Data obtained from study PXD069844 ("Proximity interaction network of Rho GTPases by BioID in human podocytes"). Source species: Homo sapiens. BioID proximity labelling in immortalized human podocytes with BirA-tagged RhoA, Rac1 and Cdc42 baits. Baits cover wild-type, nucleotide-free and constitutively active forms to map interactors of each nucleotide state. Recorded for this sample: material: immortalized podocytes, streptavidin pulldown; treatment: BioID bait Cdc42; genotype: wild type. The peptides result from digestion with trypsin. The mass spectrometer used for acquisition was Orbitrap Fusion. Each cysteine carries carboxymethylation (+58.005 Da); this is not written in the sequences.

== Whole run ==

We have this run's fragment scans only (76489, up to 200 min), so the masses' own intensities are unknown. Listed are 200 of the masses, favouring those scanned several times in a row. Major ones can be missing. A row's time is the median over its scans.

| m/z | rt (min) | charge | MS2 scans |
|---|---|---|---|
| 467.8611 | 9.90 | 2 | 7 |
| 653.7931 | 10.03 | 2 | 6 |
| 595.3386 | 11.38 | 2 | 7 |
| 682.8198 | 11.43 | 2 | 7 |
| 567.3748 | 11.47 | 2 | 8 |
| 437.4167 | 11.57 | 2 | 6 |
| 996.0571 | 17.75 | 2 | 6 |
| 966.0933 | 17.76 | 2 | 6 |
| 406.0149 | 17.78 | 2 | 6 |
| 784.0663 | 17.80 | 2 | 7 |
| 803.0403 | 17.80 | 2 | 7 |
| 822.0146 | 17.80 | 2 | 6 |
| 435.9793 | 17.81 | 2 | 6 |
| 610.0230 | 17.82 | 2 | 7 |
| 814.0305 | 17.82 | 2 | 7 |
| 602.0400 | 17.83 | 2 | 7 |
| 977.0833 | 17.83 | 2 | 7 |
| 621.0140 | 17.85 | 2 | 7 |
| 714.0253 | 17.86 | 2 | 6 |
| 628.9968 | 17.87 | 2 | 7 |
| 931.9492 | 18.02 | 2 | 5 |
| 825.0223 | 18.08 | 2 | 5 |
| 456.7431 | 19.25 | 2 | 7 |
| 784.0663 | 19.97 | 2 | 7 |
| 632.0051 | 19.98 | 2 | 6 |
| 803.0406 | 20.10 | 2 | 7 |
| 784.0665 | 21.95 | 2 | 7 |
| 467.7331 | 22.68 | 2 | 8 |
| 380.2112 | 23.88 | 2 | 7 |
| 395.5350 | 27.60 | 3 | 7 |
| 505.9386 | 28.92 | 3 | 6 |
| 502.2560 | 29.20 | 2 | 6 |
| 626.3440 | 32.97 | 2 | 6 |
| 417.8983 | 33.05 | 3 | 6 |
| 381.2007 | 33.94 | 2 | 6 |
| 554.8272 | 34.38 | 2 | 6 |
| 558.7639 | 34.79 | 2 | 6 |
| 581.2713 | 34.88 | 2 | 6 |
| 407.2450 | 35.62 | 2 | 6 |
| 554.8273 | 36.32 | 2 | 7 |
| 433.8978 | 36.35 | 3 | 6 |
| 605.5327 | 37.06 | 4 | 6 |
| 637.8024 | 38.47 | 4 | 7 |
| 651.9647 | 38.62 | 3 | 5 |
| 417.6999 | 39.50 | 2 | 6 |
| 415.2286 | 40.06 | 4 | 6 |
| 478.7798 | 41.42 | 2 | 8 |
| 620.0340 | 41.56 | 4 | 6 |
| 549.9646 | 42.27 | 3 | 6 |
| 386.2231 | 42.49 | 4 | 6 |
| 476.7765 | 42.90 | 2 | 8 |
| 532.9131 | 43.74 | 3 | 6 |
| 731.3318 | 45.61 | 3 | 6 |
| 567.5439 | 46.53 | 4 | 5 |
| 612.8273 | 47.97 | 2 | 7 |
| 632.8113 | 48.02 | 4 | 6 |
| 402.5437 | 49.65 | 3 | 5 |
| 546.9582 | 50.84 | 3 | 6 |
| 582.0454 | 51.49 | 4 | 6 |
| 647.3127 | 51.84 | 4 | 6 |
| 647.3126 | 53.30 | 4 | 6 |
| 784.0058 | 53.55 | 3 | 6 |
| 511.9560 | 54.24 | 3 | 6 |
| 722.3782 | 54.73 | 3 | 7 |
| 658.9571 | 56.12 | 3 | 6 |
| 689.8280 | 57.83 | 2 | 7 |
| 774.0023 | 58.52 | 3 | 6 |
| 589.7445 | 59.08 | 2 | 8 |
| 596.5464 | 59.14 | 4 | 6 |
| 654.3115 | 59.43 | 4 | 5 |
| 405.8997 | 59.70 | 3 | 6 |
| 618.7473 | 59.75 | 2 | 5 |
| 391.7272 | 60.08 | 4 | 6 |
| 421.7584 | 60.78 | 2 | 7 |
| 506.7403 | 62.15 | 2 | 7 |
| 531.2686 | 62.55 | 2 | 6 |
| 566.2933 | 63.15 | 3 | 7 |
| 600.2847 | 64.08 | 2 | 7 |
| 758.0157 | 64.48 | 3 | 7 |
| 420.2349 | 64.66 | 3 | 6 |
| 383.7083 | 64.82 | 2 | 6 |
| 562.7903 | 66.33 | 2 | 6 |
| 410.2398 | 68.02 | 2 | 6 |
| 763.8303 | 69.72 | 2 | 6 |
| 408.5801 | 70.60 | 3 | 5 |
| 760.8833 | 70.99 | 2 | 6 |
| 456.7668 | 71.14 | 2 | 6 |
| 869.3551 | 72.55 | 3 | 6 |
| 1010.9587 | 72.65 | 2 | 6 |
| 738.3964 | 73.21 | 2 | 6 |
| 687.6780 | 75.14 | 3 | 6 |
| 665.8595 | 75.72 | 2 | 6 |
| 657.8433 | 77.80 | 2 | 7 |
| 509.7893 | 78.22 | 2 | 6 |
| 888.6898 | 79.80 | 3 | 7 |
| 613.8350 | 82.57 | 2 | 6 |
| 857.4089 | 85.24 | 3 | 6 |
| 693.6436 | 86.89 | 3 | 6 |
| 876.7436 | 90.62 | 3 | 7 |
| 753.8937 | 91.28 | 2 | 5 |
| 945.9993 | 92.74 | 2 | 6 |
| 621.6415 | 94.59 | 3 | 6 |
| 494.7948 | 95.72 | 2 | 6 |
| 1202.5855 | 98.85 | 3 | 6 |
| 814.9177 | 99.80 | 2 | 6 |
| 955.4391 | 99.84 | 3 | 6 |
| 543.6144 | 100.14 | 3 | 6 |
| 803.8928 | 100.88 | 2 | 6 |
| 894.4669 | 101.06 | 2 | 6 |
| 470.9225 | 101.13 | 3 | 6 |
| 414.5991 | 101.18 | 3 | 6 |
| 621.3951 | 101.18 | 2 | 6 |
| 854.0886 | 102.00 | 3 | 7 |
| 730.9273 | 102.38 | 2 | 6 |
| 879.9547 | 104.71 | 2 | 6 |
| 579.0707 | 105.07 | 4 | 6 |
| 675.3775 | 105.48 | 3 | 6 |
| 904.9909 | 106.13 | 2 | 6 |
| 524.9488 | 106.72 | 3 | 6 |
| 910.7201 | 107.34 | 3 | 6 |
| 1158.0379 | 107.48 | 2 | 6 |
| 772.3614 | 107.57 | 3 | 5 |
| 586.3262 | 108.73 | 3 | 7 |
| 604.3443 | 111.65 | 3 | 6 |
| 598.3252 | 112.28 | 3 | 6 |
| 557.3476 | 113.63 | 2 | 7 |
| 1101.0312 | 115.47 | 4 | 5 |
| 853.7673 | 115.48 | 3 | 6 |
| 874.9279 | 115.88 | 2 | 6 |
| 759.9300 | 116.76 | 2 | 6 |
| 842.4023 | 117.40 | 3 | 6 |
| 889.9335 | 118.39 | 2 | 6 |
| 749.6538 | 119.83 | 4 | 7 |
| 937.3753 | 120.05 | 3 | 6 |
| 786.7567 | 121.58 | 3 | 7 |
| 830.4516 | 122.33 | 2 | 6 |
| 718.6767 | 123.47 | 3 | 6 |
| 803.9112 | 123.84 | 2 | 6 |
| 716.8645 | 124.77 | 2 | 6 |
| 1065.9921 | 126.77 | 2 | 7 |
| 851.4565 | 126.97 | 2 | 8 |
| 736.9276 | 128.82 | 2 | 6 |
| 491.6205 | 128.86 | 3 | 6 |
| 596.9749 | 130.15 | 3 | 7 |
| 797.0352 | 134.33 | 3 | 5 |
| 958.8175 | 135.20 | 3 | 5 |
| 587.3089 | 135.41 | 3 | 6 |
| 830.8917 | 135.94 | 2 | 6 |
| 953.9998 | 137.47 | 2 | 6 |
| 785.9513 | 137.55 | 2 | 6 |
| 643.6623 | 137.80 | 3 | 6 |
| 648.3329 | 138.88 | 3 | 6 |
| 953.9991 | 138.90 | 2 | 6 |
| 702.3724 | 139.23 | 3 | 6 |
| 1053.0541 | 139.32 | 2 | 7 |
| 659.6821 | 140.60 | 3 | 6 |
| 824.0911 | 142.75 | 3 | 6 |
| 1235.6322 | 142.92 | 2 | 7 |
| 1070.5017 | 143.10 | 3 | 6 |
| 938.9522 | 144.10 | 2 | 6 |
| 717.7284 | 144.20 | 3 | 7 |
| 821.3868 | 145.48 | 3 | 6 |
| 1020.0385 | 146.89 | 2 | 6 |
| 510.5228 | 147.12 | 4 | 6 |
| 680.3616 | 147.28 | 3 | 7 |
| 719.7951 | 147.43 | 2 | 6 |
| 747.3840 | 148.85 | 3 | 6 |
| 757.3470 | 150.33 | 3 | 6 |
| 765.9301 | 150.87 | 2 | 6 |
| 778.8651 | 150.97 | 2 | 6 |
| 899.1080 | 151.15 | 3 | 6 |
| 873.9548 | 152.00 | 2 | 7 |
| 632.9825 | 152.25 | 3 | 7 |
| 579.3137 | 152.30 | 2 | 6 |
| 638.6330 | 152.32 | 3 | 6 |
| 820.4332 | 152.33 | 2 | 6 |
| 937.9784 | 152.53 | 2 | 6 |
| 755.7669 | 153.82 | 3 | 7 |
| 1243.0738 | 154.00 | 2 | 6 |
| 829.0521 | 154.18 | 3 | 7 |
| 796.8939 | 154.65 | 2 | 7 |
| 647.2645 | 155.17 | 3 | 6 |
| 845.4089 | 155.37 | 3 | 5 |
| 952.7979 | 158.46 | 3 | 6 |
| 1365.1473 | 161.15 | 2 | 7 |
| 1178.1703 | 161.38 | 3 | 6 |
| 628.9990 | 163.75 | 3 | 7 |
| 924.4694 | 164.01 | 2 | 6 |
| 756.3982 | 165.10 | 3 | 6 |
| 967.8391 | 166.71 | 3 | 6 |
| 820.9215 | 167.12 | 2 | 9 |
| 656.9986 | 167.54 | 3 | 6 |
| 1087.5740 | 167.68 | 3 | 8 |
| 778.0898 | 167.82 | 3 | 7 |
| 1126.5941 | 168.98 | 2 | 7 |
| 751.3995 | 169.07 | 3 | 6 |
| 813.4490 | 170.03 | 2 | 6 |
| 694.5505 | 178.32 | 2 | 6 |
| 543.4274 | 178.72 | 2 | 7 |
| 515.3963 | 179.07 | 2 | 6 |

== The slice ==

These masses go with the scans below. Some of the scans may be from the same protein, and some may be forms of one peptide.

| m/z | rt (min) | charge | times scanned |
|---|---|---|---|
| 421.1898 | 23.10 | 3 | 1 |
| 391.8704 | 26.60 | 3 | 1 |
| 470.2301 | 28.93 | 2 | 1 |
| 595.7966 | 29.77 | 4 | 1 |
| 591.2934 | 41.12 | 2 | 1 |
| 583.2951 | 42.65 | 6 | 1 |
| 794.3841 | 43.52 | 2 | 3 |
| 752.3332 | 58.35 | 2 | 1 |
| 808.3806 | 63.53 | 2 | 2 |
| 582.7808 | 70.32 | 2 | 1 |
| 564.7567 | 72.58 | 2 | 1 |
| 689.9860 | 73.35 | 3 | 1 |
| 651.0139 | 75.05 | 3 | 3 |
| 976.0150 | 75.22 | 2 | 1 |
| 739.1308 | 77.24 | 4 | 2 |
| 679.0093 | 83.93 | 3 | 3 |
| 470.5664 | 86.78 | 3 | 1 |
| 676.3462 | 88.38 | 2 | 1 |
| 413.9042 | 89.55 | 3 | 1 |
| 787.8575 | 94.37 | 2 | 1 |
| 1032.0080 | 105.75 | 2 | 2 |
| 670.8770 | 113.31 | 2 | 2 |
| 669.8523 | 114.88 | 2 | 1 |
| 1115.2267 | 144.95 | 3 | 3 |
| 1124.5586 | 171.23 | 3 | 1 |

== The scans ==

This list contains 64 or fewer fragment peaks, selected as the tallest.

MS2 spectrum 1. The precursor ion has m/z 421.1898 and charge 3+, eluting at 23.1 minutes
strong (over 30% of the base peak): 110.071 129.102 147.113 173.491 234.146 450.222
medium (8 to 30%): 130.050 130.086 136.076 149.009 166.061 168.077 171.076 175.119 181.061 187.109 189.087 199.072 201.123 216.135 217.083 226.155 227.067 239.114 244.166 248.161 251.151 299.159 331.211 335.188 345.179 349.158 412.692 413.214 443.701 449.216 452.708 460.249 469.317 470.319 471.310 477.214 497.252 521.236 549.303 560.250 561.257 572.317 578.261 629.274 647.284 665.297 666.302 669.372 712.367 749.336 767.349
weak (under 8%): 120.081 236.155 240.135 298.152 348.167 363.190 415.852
Leading candidate: EDIHTSESESK
Confidence: 0.99
Ions assigned:
immonium H 110.07
y1-H2O 129.10
y1-NH3 130.09
y1 147.11
y2-H2O 216.14
a2 217.08
b2-H2O 227.07
y2 234.15
b4-H2O^2 239.11
y3-H2O 345.18
y3 363.19
y8-H2O^2 443.70
y4 450.22
y8^2 452.71
b4-H2O 477.21
y5-H2O 561.26
b5-H2O 578.26
b6-H2O 665.30
y6 666.30
y7-H2O 749.34
y7 767.35

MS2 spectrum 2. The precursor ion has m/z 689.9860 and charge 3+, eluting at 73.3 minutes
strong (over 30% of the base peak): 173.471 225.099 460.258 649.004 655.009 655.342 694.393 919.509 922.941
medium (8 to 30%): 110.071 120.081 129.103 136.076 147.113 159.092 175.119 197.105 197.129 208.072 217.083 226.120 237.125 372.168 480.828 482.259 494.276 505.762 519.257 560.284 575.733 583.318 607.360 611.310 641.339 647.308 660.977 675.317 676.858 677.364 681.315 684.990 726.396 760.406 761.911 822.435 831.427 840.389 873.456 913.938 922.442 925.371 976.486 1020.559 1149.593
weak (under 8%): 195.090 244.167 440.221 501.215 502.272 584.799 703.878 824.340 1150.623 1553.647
Leading candidate: SHFECEKETPQSLAFTR
Confidence: 0.99
Ions assigned:
immonium H 110.07
immonium F 120.08
y1 175.12
a2 197.11
b2 225.10
b3 372.17
y8^2 460.26
y4 494.28
b4 501.22
y9-NH3^2 502.27
y5 607.36
y16^3 660.98
y6-NH3 677.36
y6 694.39
y12^2 703.88
y7 822.44
y14-NH3^2 840.39
y15-NH3^2 913.94
y8 919.51
y15^2 922.44
y15^2+i 922.94
y9 1020.56
y10 1149.59

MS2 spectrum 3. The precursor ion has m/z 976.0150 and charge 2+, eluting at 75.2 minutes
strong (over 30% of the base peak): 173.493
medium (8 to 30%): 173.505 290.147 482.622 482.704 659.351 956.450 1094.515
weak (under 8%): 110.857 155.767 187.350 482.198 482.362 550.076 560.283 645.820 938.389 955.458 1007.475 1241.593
Leading candidate: KVQVAALQASPPLDQDDR
Confidence: 0.60
Ions assigned:
y2 290.15
y8 955.46
y11 1241.59

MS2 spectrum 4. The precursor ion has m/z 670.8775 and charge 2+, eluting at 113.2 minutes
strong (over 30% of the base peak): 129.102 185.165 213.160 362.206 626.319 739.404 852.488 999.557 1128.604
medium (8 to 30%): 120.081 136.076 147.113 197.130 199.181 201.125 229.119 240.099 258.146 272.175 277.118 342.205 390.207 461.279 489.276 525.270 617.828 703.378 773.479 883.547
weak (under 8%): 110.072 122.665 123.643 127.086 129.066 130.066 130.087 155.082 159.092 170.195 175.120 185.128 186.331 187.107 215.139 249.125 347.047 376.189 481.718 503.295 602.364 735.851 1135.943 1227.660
Leading candidate: LVEFLITYSQK
Confidence: 0.99
Ions assigned:
immonium F 120.08
y1-H2O 129.10
y1-NH3 130.09
immonium Y 136.08
y1 147.11
a2 185.17
internal IT-H2O 197.13
internal VE-CO 201.13
b2 213.16
internal IT 215.14
internal VE 229.12
internal EF-CO 249.13
y2-NH3 258.15
internal EF 277.12
b3 342.21
y3 362.21
internal VEF 376.19
internal EFL 390.21
a4 461.28
b4 489.28
y4 525.27
b5 602.36
y5 626.32
y6 739.40
y7 852.49
y8 999.56
y9 1128.60
y10 1227.66

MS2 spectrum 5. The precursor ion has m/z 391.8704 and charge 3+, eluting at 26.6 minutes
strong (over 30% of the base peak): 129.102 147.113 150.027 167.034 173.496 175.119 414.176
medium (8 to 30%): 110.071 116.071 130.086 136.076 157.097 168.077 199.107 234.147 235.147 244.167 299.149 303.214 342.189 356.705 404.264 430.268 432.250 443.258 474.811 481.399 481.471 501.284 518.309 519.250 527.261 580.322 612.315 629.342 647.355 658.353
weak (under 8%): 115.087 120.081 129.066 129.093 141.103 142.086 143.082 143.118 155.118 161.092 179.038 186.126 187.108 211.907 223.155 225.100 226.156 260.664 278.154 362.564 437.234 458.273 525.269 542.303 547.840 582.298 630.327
Leading candidate: (+27.99)-RNDLENTKR
Confidence: 0.80
Ions assigned:
y1 175.12
b2 299.15
y2 303.21
y3 404.26
b3 414.18
y4-NH3 501.28
y4 518.31
b4 527.26
y5-H2O 629.34
y5-NH3 630.33
y5 647.36

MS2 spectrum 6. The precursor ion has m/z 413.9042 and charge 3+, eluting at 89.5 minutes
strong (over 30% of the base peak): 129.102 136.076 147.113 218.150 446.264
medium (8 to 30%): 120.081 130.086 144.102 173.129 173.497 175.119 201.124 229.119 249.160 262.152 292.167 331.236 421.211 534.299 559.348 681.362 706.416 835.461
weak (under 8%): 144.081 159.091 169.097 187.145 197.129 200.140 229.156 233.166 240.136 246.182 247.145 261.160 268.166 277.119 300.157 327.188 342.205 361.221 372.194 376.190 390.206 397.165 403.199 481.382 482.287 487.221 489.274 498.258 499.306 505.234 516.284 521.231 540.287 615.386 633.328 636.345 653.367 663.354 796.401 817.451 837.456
Leading candidate: LYKEFIDLAK
Confidence: 0.99
Ions assigned:
immonium F 120.08
y1-H2O 129.10
y1-NH3 130.09
immonium Y 136.08
y1 147.11
y2-H2O 200.14
y2-NH3 201.12
y2 218.15
internal ID 229.12
internal FI-CO 233.17
a2 249.16
internal FI 261.16
internal EF 277.12
internal YK 292.17
internal DLA 300.16
y3 331.24
internal IDL 342.21
internal EFI-H2O 372.19
internal FID 376.19
internal EFI 390.21
internal YKE-H2O 403.20
internal YKE 421.21
y4 446.26
y8^2 482.29
internal FIDL 489.27
internal EFID 505.23
b4-H2O 516.28
b4 534.30
y5 559.35
a5 653.37
b5-H2O 663.35
b5 681.36
y6 706.42
y7-H2O 817.45
y7 835.46

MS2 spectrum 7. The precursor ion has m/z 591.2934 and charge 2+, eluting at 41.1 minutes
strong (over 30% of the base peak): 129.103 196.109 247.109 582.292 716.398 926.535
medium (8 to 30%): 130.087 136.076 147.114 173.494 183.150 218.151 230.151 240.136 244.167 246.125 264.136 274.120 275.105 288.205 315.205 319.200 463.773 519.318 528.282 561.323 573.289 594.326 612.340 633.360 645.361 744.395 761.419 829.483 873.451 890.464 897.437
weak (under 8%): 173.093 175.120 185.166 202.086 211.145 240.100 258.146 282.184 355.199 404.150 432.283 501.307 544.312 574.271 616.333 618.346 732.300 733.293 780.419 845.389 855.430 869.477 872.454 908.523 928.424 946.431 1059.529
Leading candidate: QYEQNSLTAK
Confidence: 0.99
Ions assigned:
y1-H2O 129.10
y1-NH3 130.09
immonium Y 136.08
y1 147.11
y2 218.15
a2 264.14
b2-H2O 274.12
b2-NH3 275.11
y3 319.20
b3-NH3 404.15
y4 432.28
y5-H2O 501.31
y5 519.32
precursor-H2O^2 582.29
y6-NH3 616.33
y6 633.36
b6-H2O 732.30
y7-NH3 744.40
y7 761.42
b7-H2O 845.39
y8-H2O 872.45
y8-H2O+i 873.45
y8 890.46
b8-H2O 946.43

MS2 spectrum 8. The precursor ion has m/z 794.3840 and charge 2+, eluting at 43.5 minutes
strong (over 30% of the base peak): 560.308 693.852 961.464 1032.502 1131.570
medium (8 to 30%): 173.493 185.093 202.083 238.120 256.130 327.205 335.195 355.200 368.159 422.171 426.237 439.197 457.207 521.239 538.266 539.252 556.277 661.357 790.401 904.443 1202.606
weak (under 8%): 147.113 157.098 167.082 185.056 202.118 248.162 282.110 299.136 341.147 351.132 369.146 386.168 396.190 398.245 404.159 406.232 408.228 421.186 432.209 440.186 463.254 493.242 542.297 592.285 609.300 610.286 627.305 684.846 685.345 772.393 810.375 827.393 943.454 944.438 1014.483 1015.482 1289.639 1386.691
Leading candidate: SNPSAVAGNETPGASTK
Confidence: 0.99
Ions assigned:
y1 147.11
internal PS-CO 157.10
internal PS-H2O 167.08
b2-NH3 185.06
internal PS 185.09
b2 202.08
internal PSA-H2O 238.12
y2 248.16
internal PSA 256.13
b3-NH3 282.11
b3 299.14
y3 335.20
internal PSAV 355.20
b4-H2O 368.16
b4-NH3 369.15
b4 386.17
y4 406.23
internal PSAVA 426.24
b5-H2O 439.20
b5 457.21
y5 463.25
b6-H2O 538.27
b6-NH3 539.25
y6-H2O 542.30
b6 556.28
y6 560.31
b7-H2O 609.30
b7-NH3 610.29
y7 661.36
y15-H2O^2 684.85
y15-H2O^2+i 685.35
y15^2 693.85
y8-H2O 772.39
y8 790.40
y9 904.44
y10-H2O 943.45
y10-NH3 944.44
y10 961.46
y11-H2O 1014.48
y11-NH3 1015.48
y11 1032.50
y12 1131.57
y13 1202.61
y14 1289.64
y15 1386.69

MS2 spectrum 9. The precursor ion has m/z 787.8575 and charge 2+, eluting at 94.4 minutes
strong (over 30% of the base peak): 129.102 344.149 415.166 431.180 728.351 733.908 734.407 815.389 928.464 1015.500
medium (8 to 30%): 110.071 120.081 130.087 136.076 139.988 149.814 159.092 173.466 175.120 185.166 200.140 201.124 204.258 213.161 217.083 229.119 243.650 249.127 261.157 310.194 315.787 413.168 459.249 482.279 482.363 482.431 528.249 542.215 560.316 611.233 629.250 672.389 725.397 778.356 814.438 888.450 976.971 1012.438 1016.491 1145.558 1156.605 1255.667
Leading candidate: (+27.99)-SLDSESISPGDFHR
Confidence: 0.85
Ions assigned:
immonium H 110.07
immonium F 120.08
y1 175.12
a2 201.12
internal SE 217.08
b2 229.12
b3 344.15
b4-H2O 413.17
b4 431.18
y3 459.25
b5-H2O 542.22
b6-H2O 629.25
y6 728.35
y7 815.39
y8 928.46
y9 1015.50

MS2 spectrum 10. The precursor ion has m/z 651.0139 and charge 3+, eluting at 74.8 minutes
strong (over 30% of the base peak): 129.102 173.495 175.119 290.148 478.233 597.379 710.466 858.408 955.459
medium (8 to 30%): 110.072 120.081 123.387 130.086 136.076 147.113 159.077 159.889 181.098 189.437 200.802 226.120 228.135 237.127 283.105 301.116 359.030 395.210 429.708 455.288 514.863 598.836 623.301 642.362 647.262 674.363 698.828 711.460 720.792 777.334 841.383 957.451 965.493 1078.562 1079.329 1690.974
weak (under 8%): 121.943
Leading candidate: KVQVAALQASPPLDQDDR
Confidence: 0.90
Ions assigned:
internal AS 159.08
y1 175.12
internal VQ 228.14
y2 290.15
y7^2 429.71
b9^2 455.29
y8^2 478.23
b6 597.38
b7 710.47
y7-NH3 841.38
y7 858.41
y8 955.46

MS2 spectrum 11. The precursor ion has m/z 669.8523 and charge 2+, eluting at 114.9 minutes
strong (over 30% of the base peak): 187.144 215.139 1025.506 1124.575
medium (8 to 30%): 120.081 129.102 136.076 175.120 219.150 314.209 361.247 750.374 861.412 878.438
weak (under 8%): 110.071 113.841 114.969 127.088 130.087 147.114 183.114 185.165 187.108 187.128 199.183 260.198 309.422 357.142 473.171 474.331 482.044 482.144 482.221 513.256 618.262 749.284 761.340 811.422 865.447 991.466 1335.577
Leading candidate: TLVFQCDLTLK
Confidence: 0.99
Ions assigned:
immonium F 120.08
y1-H2O 129.10
y1-NH3 130.09
y1 147.11
a2 187.14
b2 215.14
y2 260.20
b3 314.21
y3 361.25
y4 474.33
y8^2 513.26
y6 750.37
y7-NH3 861.41
y7 878.44
y8 1025.51
y9 1124.58

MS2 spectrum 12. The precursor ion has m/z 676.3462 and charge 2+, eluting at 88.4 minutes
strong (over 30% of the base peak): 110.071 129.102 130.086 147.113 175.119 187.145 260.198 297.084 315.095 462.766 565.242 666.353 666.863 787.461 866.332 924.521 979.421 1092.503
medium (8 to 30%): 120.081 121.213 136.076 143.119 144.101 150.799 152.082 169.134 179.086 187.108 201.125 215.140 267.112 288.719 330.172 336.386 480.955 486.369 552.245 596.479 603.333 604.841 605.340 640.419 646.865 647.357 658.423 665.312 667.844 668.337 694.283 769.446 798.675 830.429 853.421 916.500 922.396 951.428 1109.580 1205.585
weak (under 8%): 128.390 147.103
Leading candidate: (+27.99)-DGNLHEGDIILK
Confidence: 0.75
Ions assigned:
immonium H 110.07
y1-H2O 129.10
y1-NH3 130.09
y1 147.11
y2 260.20
internal HE 267.11
b3-H2O 297.08
b3 315.10
y8^2 462.77
y4 486.37
b5 565.24
y11^2 604.84
y6 658.42
precursor-NH3^2 667.84
b6 694.28
y7-H2O 769.45
y7 787.46
b8 866.33
y8 924.52
a9 951.43
b9 979.42
b10 1092.50
b11 1205.59

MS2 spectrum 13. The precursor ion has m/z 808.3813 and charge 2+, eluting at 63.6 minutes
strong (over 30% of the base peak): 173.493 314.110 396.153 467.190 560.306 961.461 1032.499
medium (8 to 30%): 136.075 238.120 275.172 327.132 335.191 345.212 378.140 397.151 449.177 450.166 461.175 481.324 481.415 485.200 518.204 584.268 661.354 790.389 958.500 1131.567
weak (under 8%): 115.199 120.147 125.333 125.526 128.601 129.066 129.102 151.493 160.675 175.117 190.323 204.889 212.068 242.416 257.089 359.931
Compared with scan 8, the neutral mass is about 27.99 Da heavier. Shared peaks include scan 8's y3, y6, y7, y8, y10, y11 and y12. Shifted by that mass: scan 8's b3 to 327.13, b5 to 485.20, b6 to 584.27.
Leading candidate: (+27.99)-SNPSAVAGNETPGASTK
Confidence: 0.90
Ions assigned:
internal AG 129.07
y1-H2O 129.10
b2-H2O 212.07
b3 327.13
y3 335.19
b4-H2O 396.15
b5-H2O 467.19
b5 485.20
y6 560.31
b6 584.27
y7 661.35
y8 790.39
y10 961.46
y11 1032.50
y12 1131.57

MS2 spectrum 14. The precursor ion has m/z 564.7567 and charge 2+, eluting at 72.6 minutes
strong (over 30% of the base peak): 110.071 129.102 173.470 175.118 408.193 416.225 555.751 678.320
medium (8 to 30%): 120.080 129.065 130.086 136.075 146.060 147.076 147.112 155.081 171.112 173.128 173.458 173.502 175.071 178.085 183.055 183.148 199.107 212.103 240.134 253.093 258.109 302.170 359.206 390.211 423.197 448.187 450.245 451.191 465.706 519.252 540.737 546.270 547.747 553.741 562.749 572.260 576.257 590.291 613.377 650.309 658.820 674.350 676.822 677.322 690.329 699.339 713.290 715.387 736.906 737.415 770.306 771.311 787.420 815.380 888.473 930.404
Leading candidate: (+27.99)-GLDHDFGPSR
Confidence: 0.85
Ions assigned:
immonium H 110.07
immonium F 120.08
internal GP 155.08
a2 171.11
y1 175.12
b2 199.11
internal DH 253.09
y3 359.21
y7^2 408.19
y4 416.23
a4 423.20
b4 451.19
y8^2 465.71
y5-NH3 546.27
precursor-H2O^2 555.75
y6 678.32
b6 713.29
b7 770.31
y7 815.38
y8 930.40

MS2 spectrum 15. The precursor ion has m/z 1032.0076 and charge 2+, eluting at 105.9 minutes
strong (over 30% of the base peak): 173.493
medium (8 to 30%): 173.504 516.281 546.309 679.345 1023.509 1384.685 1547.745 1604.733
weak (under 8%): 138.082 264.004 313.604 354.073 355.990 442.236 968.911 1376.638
Leading candidate: (+27.99)-TFLRPSPEDEAIYGPNTK
Confidence: 0.30
Ions assigned:
y4-NH3 442.24
y5 516.28
b4 546.31
y6 679.35
precursor-NH3^2 1023.51
b12 1384.69
b13 1547.75

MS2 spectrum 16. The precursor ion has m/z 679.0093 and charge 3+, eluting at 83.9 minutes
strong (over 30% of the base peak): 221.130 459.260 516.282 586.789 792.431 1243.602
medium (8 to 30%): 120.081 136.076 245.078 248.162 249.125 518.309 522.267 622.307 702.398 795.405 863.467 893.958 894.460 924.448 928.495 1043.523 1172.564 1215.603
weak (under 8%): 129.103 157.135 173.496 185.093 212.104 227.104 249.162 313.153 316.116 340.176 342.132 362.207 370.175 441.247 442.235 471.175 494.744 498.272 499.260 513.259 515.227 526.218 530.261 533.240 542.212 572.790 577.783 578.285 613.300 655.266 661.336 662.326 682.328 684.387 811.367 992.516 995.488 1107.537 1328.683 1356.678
Leading candidate: TFLRPSPEDEAIYGPNTK
Confidence: 0.99
Ions assigned:
immonium F 120.08
y1-H2O 129.10
immonium Y 136.08
internal PS 185.09
internal PN 212.10
a2 221.13
internal PE 227.10
internal ED 245.08
y2 248.16
b2 249.13
internal PNT 313.15
internal DEA 316.12
y6^2 340.18
internal PED 342.13
b3 362.21
internal GPNT 370.18
y4-H2O 441.25
y4-NH3 442.24
y4 459.26
internal PEDE 471.18
y5-H2O 498.27
y5-NH3 499.26
b9-H2O^2 513.26
y5 516.28
b4 518.31
b9^2 522.27
internal PSPED 526.22
internal PEDEA 542.21
b10-H2O^2 577.78
b10-H2O^2+i 578.29
b10^2 586.79
b11-H2O^2 613.30
b11^2 622.31
internal PSPEDE 655.27
y6-H2O 661.34
y6-NH3 662.33
b6-H2O 684.39
b6 702.40
y7 792.43
y8 863.47
y16^2 893.96
y16^2+i 894.46
b8 928.50
y9 992.52
b9 1043.52
y10 1107.54
b10 1172.56
a11 1215.60
b11 1243.60
b12 1356.68

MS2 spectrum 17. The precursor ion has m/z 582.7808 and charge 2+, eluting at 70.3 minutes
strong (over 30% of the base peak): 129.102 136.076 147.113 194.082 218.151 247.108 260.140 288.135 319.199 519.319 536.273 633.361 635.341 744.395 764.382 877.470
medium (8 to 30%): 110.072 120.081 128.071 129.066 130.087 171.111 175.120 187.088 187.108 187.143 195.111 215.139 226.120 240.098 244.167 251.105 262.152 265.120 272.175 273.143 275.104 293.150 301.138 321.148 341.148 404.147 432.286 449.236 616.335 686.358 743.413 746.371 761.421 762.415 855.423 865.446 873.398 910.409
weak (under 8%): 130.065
Against scan 7, the neutral mass is about 17.03 Da lighter. Shared peaks include scan 7's y1, y2, y3, y4, y5, y6 and y7.
Leading candidate: (-17.03)-QYEQNSLTAK
Confidence: 0.99
Ions assigned:
y1-H2O 129.10
y1-NH3 130.09
immonium Y 136.08
y1 147.11
y2 218.15
a2 247.11
b2 275.10
y3 319.20
b3 404.15
y4 432.29
y5 519.32
y6-NH3 616.34
y6 633.36
y7-H2O 743.41
y7-NH3 744.40
y7 761.42

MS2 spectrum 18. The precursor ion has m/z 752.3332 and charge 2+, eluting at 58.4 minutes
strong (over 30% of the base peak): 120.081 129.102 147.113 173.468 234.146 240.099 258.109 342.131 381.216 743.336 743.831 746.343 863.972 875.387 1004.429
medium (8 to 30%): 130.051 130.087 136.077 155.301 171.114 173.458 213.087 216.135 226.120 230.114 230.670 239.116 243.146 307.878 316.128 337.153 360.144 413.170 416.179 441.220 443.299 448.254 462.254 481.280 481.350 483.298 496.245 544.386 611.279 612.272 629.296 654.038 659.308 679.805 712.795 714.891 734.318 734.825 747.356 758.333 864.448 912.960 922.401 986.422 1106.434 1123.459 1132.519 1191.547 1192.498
Leading candidate: (+27.99)-TQNKEESYDFSK
Confidence: 0.90
Ions assigned:
immonium F 120.08
y1-H2O 129.10
b1 130.05
y1-NH3 130.09
immonium Y 136.08
y1 147.11
y2-H2O 216.14
a2 230.11
y2 234.15
b2-H2O 240.10
internal NK 243.15
b2 258.11
y3 381.22
y4 496.25
b5-H2O 611.28
b5-NH3 612.27
b5 629.30
y5 659.31
precursor-H2O^2 743.34
precursor-NH3^2 743.83
y6 746.34
b6 758.33
y7 875.39
y8-H2O 986.42
y8 1004.43
b9-NH3 1106.43
b9 1123.46
y9 1132.52

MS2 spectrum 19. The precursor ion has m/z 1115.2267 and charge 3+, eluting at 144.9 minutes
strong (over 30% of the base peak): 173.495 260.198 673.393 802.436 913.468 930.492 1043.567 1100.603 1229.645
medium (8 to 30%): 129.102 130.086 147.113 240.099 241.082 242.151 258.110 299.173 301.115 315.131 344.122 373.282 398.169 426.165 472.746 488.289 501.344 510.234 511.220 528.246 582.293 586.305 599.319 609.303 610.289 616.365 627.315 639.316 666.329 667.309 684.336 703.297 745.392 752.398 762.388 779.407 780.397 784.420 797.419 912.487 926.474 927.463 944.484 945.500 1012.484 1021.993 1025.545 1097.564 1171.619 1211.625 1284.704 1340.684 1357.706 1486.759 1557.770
Leading candidate: LAGGNDVGIFVAGIQEGTSAEQEGLQEGDQILK
Confidence: 0.99
Ions assigned:
y1-H2O 129.10
y1-NH3 130.09
y1 147.11
internal QE-H2O 240.10
b3 242.15
internal QE 258.11
y2 260.20
b4 299.17
internal GDQ 301.12
internal QEG 315.13
internal GGND 344.12
y3 373.28
y4 501.34
b6-H2O 510.23
b6-NH3 511.22
b6 528.25
a7 599.32
b7-H2O 609.30
b7-NH3 610.29
y5 616.37
b7 627.32
b8-H2O 666.33
b8-NH3 667.31
y6 673.39
b8 684.34
b9-H2O 779.41
b9-NH3 780.40
y7-H2O 784.42
b9 797.42
y7 802.44
y8-H2O 912.49
y8-NH3 913.47
b10-H2O 926.47
b10-NH3 927.46
y8 930.49
b10 944.48
y19-NH3^2 1021.99
b11-H2O 1025.55
b11 1043.57
b12-NH3 1097.56
y10 1100.60
b13 1171.62
y11-H2O 1211.63
y11 1229.65
b14 1284.70
y12-NH3 1340.68
y12 1357.71
y13 1486.76
y14 1557.77

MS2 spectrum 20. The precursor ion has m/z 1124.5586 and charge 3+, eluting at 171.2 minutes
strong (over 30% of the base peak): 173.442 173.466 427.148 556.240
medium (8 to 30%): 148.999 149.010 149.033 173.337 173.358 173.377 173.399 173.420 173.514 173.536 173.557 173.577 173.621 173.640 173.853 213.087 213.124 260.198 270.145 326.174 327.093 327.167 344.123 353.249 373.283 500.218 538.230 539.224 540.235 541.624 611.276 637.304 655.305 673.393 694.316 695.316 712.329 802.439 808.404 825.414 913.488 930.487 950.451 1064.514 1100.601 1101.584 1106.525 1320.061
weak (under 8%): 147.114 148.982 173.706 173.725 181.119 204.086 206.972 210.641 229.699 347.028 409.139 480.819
Leading candidate: (+27.99)-LAGGNDVGIFVAGIQEGTSAEQEGLQEGDQILK
Confidence: 0.40
Ions assigned:
y1 147.11
b2 213.12
y2 260.20
b3 270.15
b4 327.17
internal GGND 344.12
y3 373.28
b6-H2O 538.23
b6 556.24
b7-H2O 637.30
b7 655.31
y6 673.39
b8-H2O 694.32
b8 712.33
y7 802.44
b9 825.41
y8 930.49
y10 1100.60

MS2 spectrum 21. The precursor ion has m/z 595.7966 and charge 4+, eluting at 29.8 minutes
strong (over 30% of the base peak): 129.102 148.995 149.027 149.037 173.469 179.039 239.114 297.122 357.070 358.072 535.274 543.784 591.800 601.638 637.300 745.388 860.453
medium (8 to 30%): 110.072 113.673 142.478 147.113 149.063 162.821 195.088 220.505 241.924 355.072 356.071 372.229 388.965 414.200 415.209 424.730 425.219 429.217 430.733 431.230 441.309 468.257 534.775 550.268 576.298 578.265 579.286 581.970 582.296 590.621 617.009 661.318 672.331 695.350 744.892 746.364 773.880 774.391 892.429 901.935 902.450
Leading candidate: no confident match

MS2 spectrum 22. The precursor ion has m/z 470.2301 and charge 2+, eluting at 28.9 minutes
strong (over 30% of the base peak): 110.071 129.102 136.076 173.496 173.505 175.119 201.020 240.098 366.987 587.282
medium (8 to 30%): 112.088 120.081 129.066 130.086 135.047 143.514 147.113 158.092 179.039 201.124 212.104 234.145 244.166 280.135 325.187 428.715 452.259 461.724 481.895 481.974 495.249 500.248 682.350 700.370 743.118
Leading candidate: (-17.03)-QQLSEHSK
Confidence: 0.99
Ions assigned:
immonium H 110.07
y1-H2O 129.10
y1-NH3 130.09
y1 147.11
a2 212.10
y2 234.15
b2 240.10
a3 325.19
precursor-NH3^2 461.72
y4 500.25
y5 587.28
y6-H2O 682.35
y6 700.37

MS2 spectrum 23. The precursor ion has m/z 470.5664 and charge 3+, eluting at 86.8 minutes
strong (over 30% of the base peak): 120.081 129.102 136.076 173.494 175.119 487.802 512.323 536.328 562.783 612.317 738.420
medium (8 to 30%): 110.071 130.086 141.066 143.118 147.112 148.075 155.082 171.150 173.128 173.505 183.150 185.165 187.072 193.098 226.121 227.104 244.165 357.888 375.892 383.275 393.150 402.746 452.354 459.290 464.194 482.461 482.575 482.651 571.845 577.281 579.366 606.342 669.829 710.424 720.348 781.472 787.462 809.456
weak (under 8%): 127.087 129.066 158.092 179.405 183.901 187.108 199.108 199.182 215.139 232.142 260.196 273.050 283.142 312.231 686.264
Leading candidate: ADVYRDILACGR
Confidence: 0.99
Ions assigned:
immonium Y 136.08
y1-NH3 158.09
y1 175.12
b2 187.07
y2 232.14
y4 464.19
y9^2 562.78
y5 577.28
y10^2 612.32
y11^2 669.83

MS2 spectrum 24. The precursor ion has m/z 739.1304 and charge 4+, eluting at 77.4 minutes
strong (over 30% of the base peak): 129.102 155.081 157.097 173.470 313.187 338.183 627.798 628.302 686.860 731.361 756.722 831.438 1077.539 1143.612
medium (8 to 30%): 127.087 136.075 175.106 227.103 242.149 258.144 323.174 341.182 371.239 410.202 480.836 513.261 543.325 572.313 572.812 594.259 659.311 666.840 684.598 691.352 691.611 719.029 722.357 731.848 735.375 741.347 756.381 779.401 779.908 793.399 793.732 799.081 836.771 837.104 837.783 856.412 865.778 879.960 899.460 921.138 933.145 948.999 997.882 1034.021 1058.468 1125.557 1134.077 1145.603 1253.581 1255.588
Leading candidate: GVTTSLQISGDHSINATQPSKPYAEPVR
Confidence: 0.90
Ions assigned:
a2 129.10
immonium Y 136.08
b2 157.10
internal EP 227.10
internal LQ 242.15
b3 258.14
internal PSK 313.19
internal HSI 338.18
b4-H2O 341.18
y3 371.24
y10^2 572.31
y10^2+i 572.81
y12^2 686.86
y21^3 756.38
y14^2 779.40
y14^2+i 779.91
y22^3 799.08
y7 831.44
y23^3 836.77
y23^3+i 837.10
y24^3 865.78
y25^3 899.46
y26^3 933.15
y19^2 1034.02
y20^2 1077.54
y21-NH3^2 1125.56
y21^2 1134.08
y10 1143.61

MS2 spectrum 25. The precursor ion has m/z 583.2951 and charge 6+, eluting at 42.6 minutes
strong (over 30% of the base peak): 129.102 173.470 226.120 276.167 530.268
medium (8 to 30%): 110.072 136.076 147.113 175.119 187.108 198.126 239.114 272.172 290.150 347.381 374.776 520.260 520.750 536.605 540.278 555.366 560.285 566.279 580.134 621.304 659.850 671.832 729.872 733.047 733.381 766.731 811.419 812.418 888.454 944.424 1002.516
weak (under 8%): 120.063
Leading candidate: THKPDPGTPQHTSSRPPEPQKAPSRPYQDTR via the M+1 peak
Confidence: 0.90
Ions assigned:
immonium H 110.07
b2^2 120.06
immonium Y 136.08
y1 175.12
b6^3 226.12
b2 239.11
y2 276.17
b5^2 290.15
b10^2 530.27
y9^2 560.29
precursor-H2O^6 580.13
y11^2 659.85
y19^3 733.05
y19^3+i 733.38
y20^3 766.73
y21^3 812.42

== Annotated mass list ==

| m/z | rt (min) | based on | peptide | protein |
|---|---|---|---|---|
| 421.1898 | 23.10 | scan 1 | EDIHTSESESK | ARHGAP29 |
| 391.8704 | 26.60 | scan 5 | (+27.99)-RNDLENTKR (uncertain) | ARHGAP29, if the peptide is right |
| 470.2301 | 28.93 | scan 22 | (-17.03)-QQLSEHSK | TJP2 |
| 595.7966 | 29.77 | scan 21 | unknown | - |
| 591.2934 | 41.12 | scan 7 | QYEQNSLTAK | ARHGAP29 |
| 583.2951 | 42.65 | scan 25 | THKPDPGTPQHTSSRPPEPQKAPSRPYQDTR via the M+1 peak | TJP2 |
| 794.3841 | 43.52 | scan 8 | SNPSAVAGNETPGASTK | TJP2 |
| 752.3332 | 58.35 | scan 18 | (+27.99)-TQNKEESYDFSK | TJP2 |
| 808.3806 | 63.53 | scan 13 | (+27.99)-SNPSAVAGNETPGASTK | TJP2 |
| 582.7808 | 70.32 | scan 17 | (-17.03)-QYEQNSLTAK | ARHGAP29 |
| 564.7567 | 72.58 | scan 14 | (+27.99)-GLDHDFGPSR | TJP2 |
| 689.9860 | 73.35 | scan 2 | SHFECEKETPQSLAFTR | TJP2 |
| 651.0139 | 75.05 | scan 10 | KVQVAALQASPPLDQDDR | TJP2 |
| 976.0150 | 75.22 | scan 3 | KVQVAALQASPPLDQDDR (uncertain) | TJP2, if the peptide is right |
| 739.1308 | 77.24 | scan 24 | GVTTSLQISGDHSINATQPSKPYAEPVR | ARHGAP29 |
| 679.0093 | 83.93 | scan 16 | TFLRPSPEDEAIYGPNTK | TJP2 |
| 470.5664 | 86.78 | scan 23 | ADVYRDILACGR | TJP2 |
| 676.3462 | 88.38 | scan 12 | (+27.99)-DGNLHEGDIILK (uncertain) | TJP2, if the peptide is right |
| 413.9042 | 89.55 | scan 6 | LYKEFIDLAK | ARHGAP29 |
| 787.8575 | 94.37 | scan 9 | (+27.99)-SLDSESISPGDFHR | ARHGAP29 |
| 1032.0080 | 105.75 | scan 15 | (+27.99)-TFLRPSPEDEAIYGPNTK (only a guess) | TJP2, if the peptide is right |
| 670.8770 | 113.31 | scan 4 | LVEFLITYSQK | ARHGAP29 |
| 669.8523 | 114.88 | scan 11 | TLVFQCDLTLK | ARHGAP29 |
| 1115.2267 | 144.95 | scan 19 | LAGGNDVGIFVAGIQEGTSAEQEGLQEGDQILK | TJP2 |
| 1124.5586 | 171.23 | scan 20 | (+27.99)-LAGGNDVGIFVAGIQEGTSAEQEGLQEGDQILK (only a guess) | TJP2, if the peptide is right |

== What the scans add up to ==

- Scans 1, 4, 6, 7, 9, 11, 17 and 24: 7 peptides of Rho GTPase-activating protein 29 (ARHGAP29, Q52LW3). These scans cover residues 416-426, 552-565, 759-768, 874-884, 932-942, 1084-1093 and 1106-1133 of its 1261 residues. Scan 5 may belong here too.
- Scans 2, 8, 10, 13, 14, 16, 18, 19, 22, 23 and 25: 10 peptides of Tight junction protein 2 (TJP2, Q9UDY2). These scans cover residues 121-138, 224-233, 494-511, 525-557, 592-603, 611-627, 1000-1011, 1017-1033, 1124-1154 and 1168-1175 of its 1190 residues. Scans 3, 12, 15 and 20 may belong here too.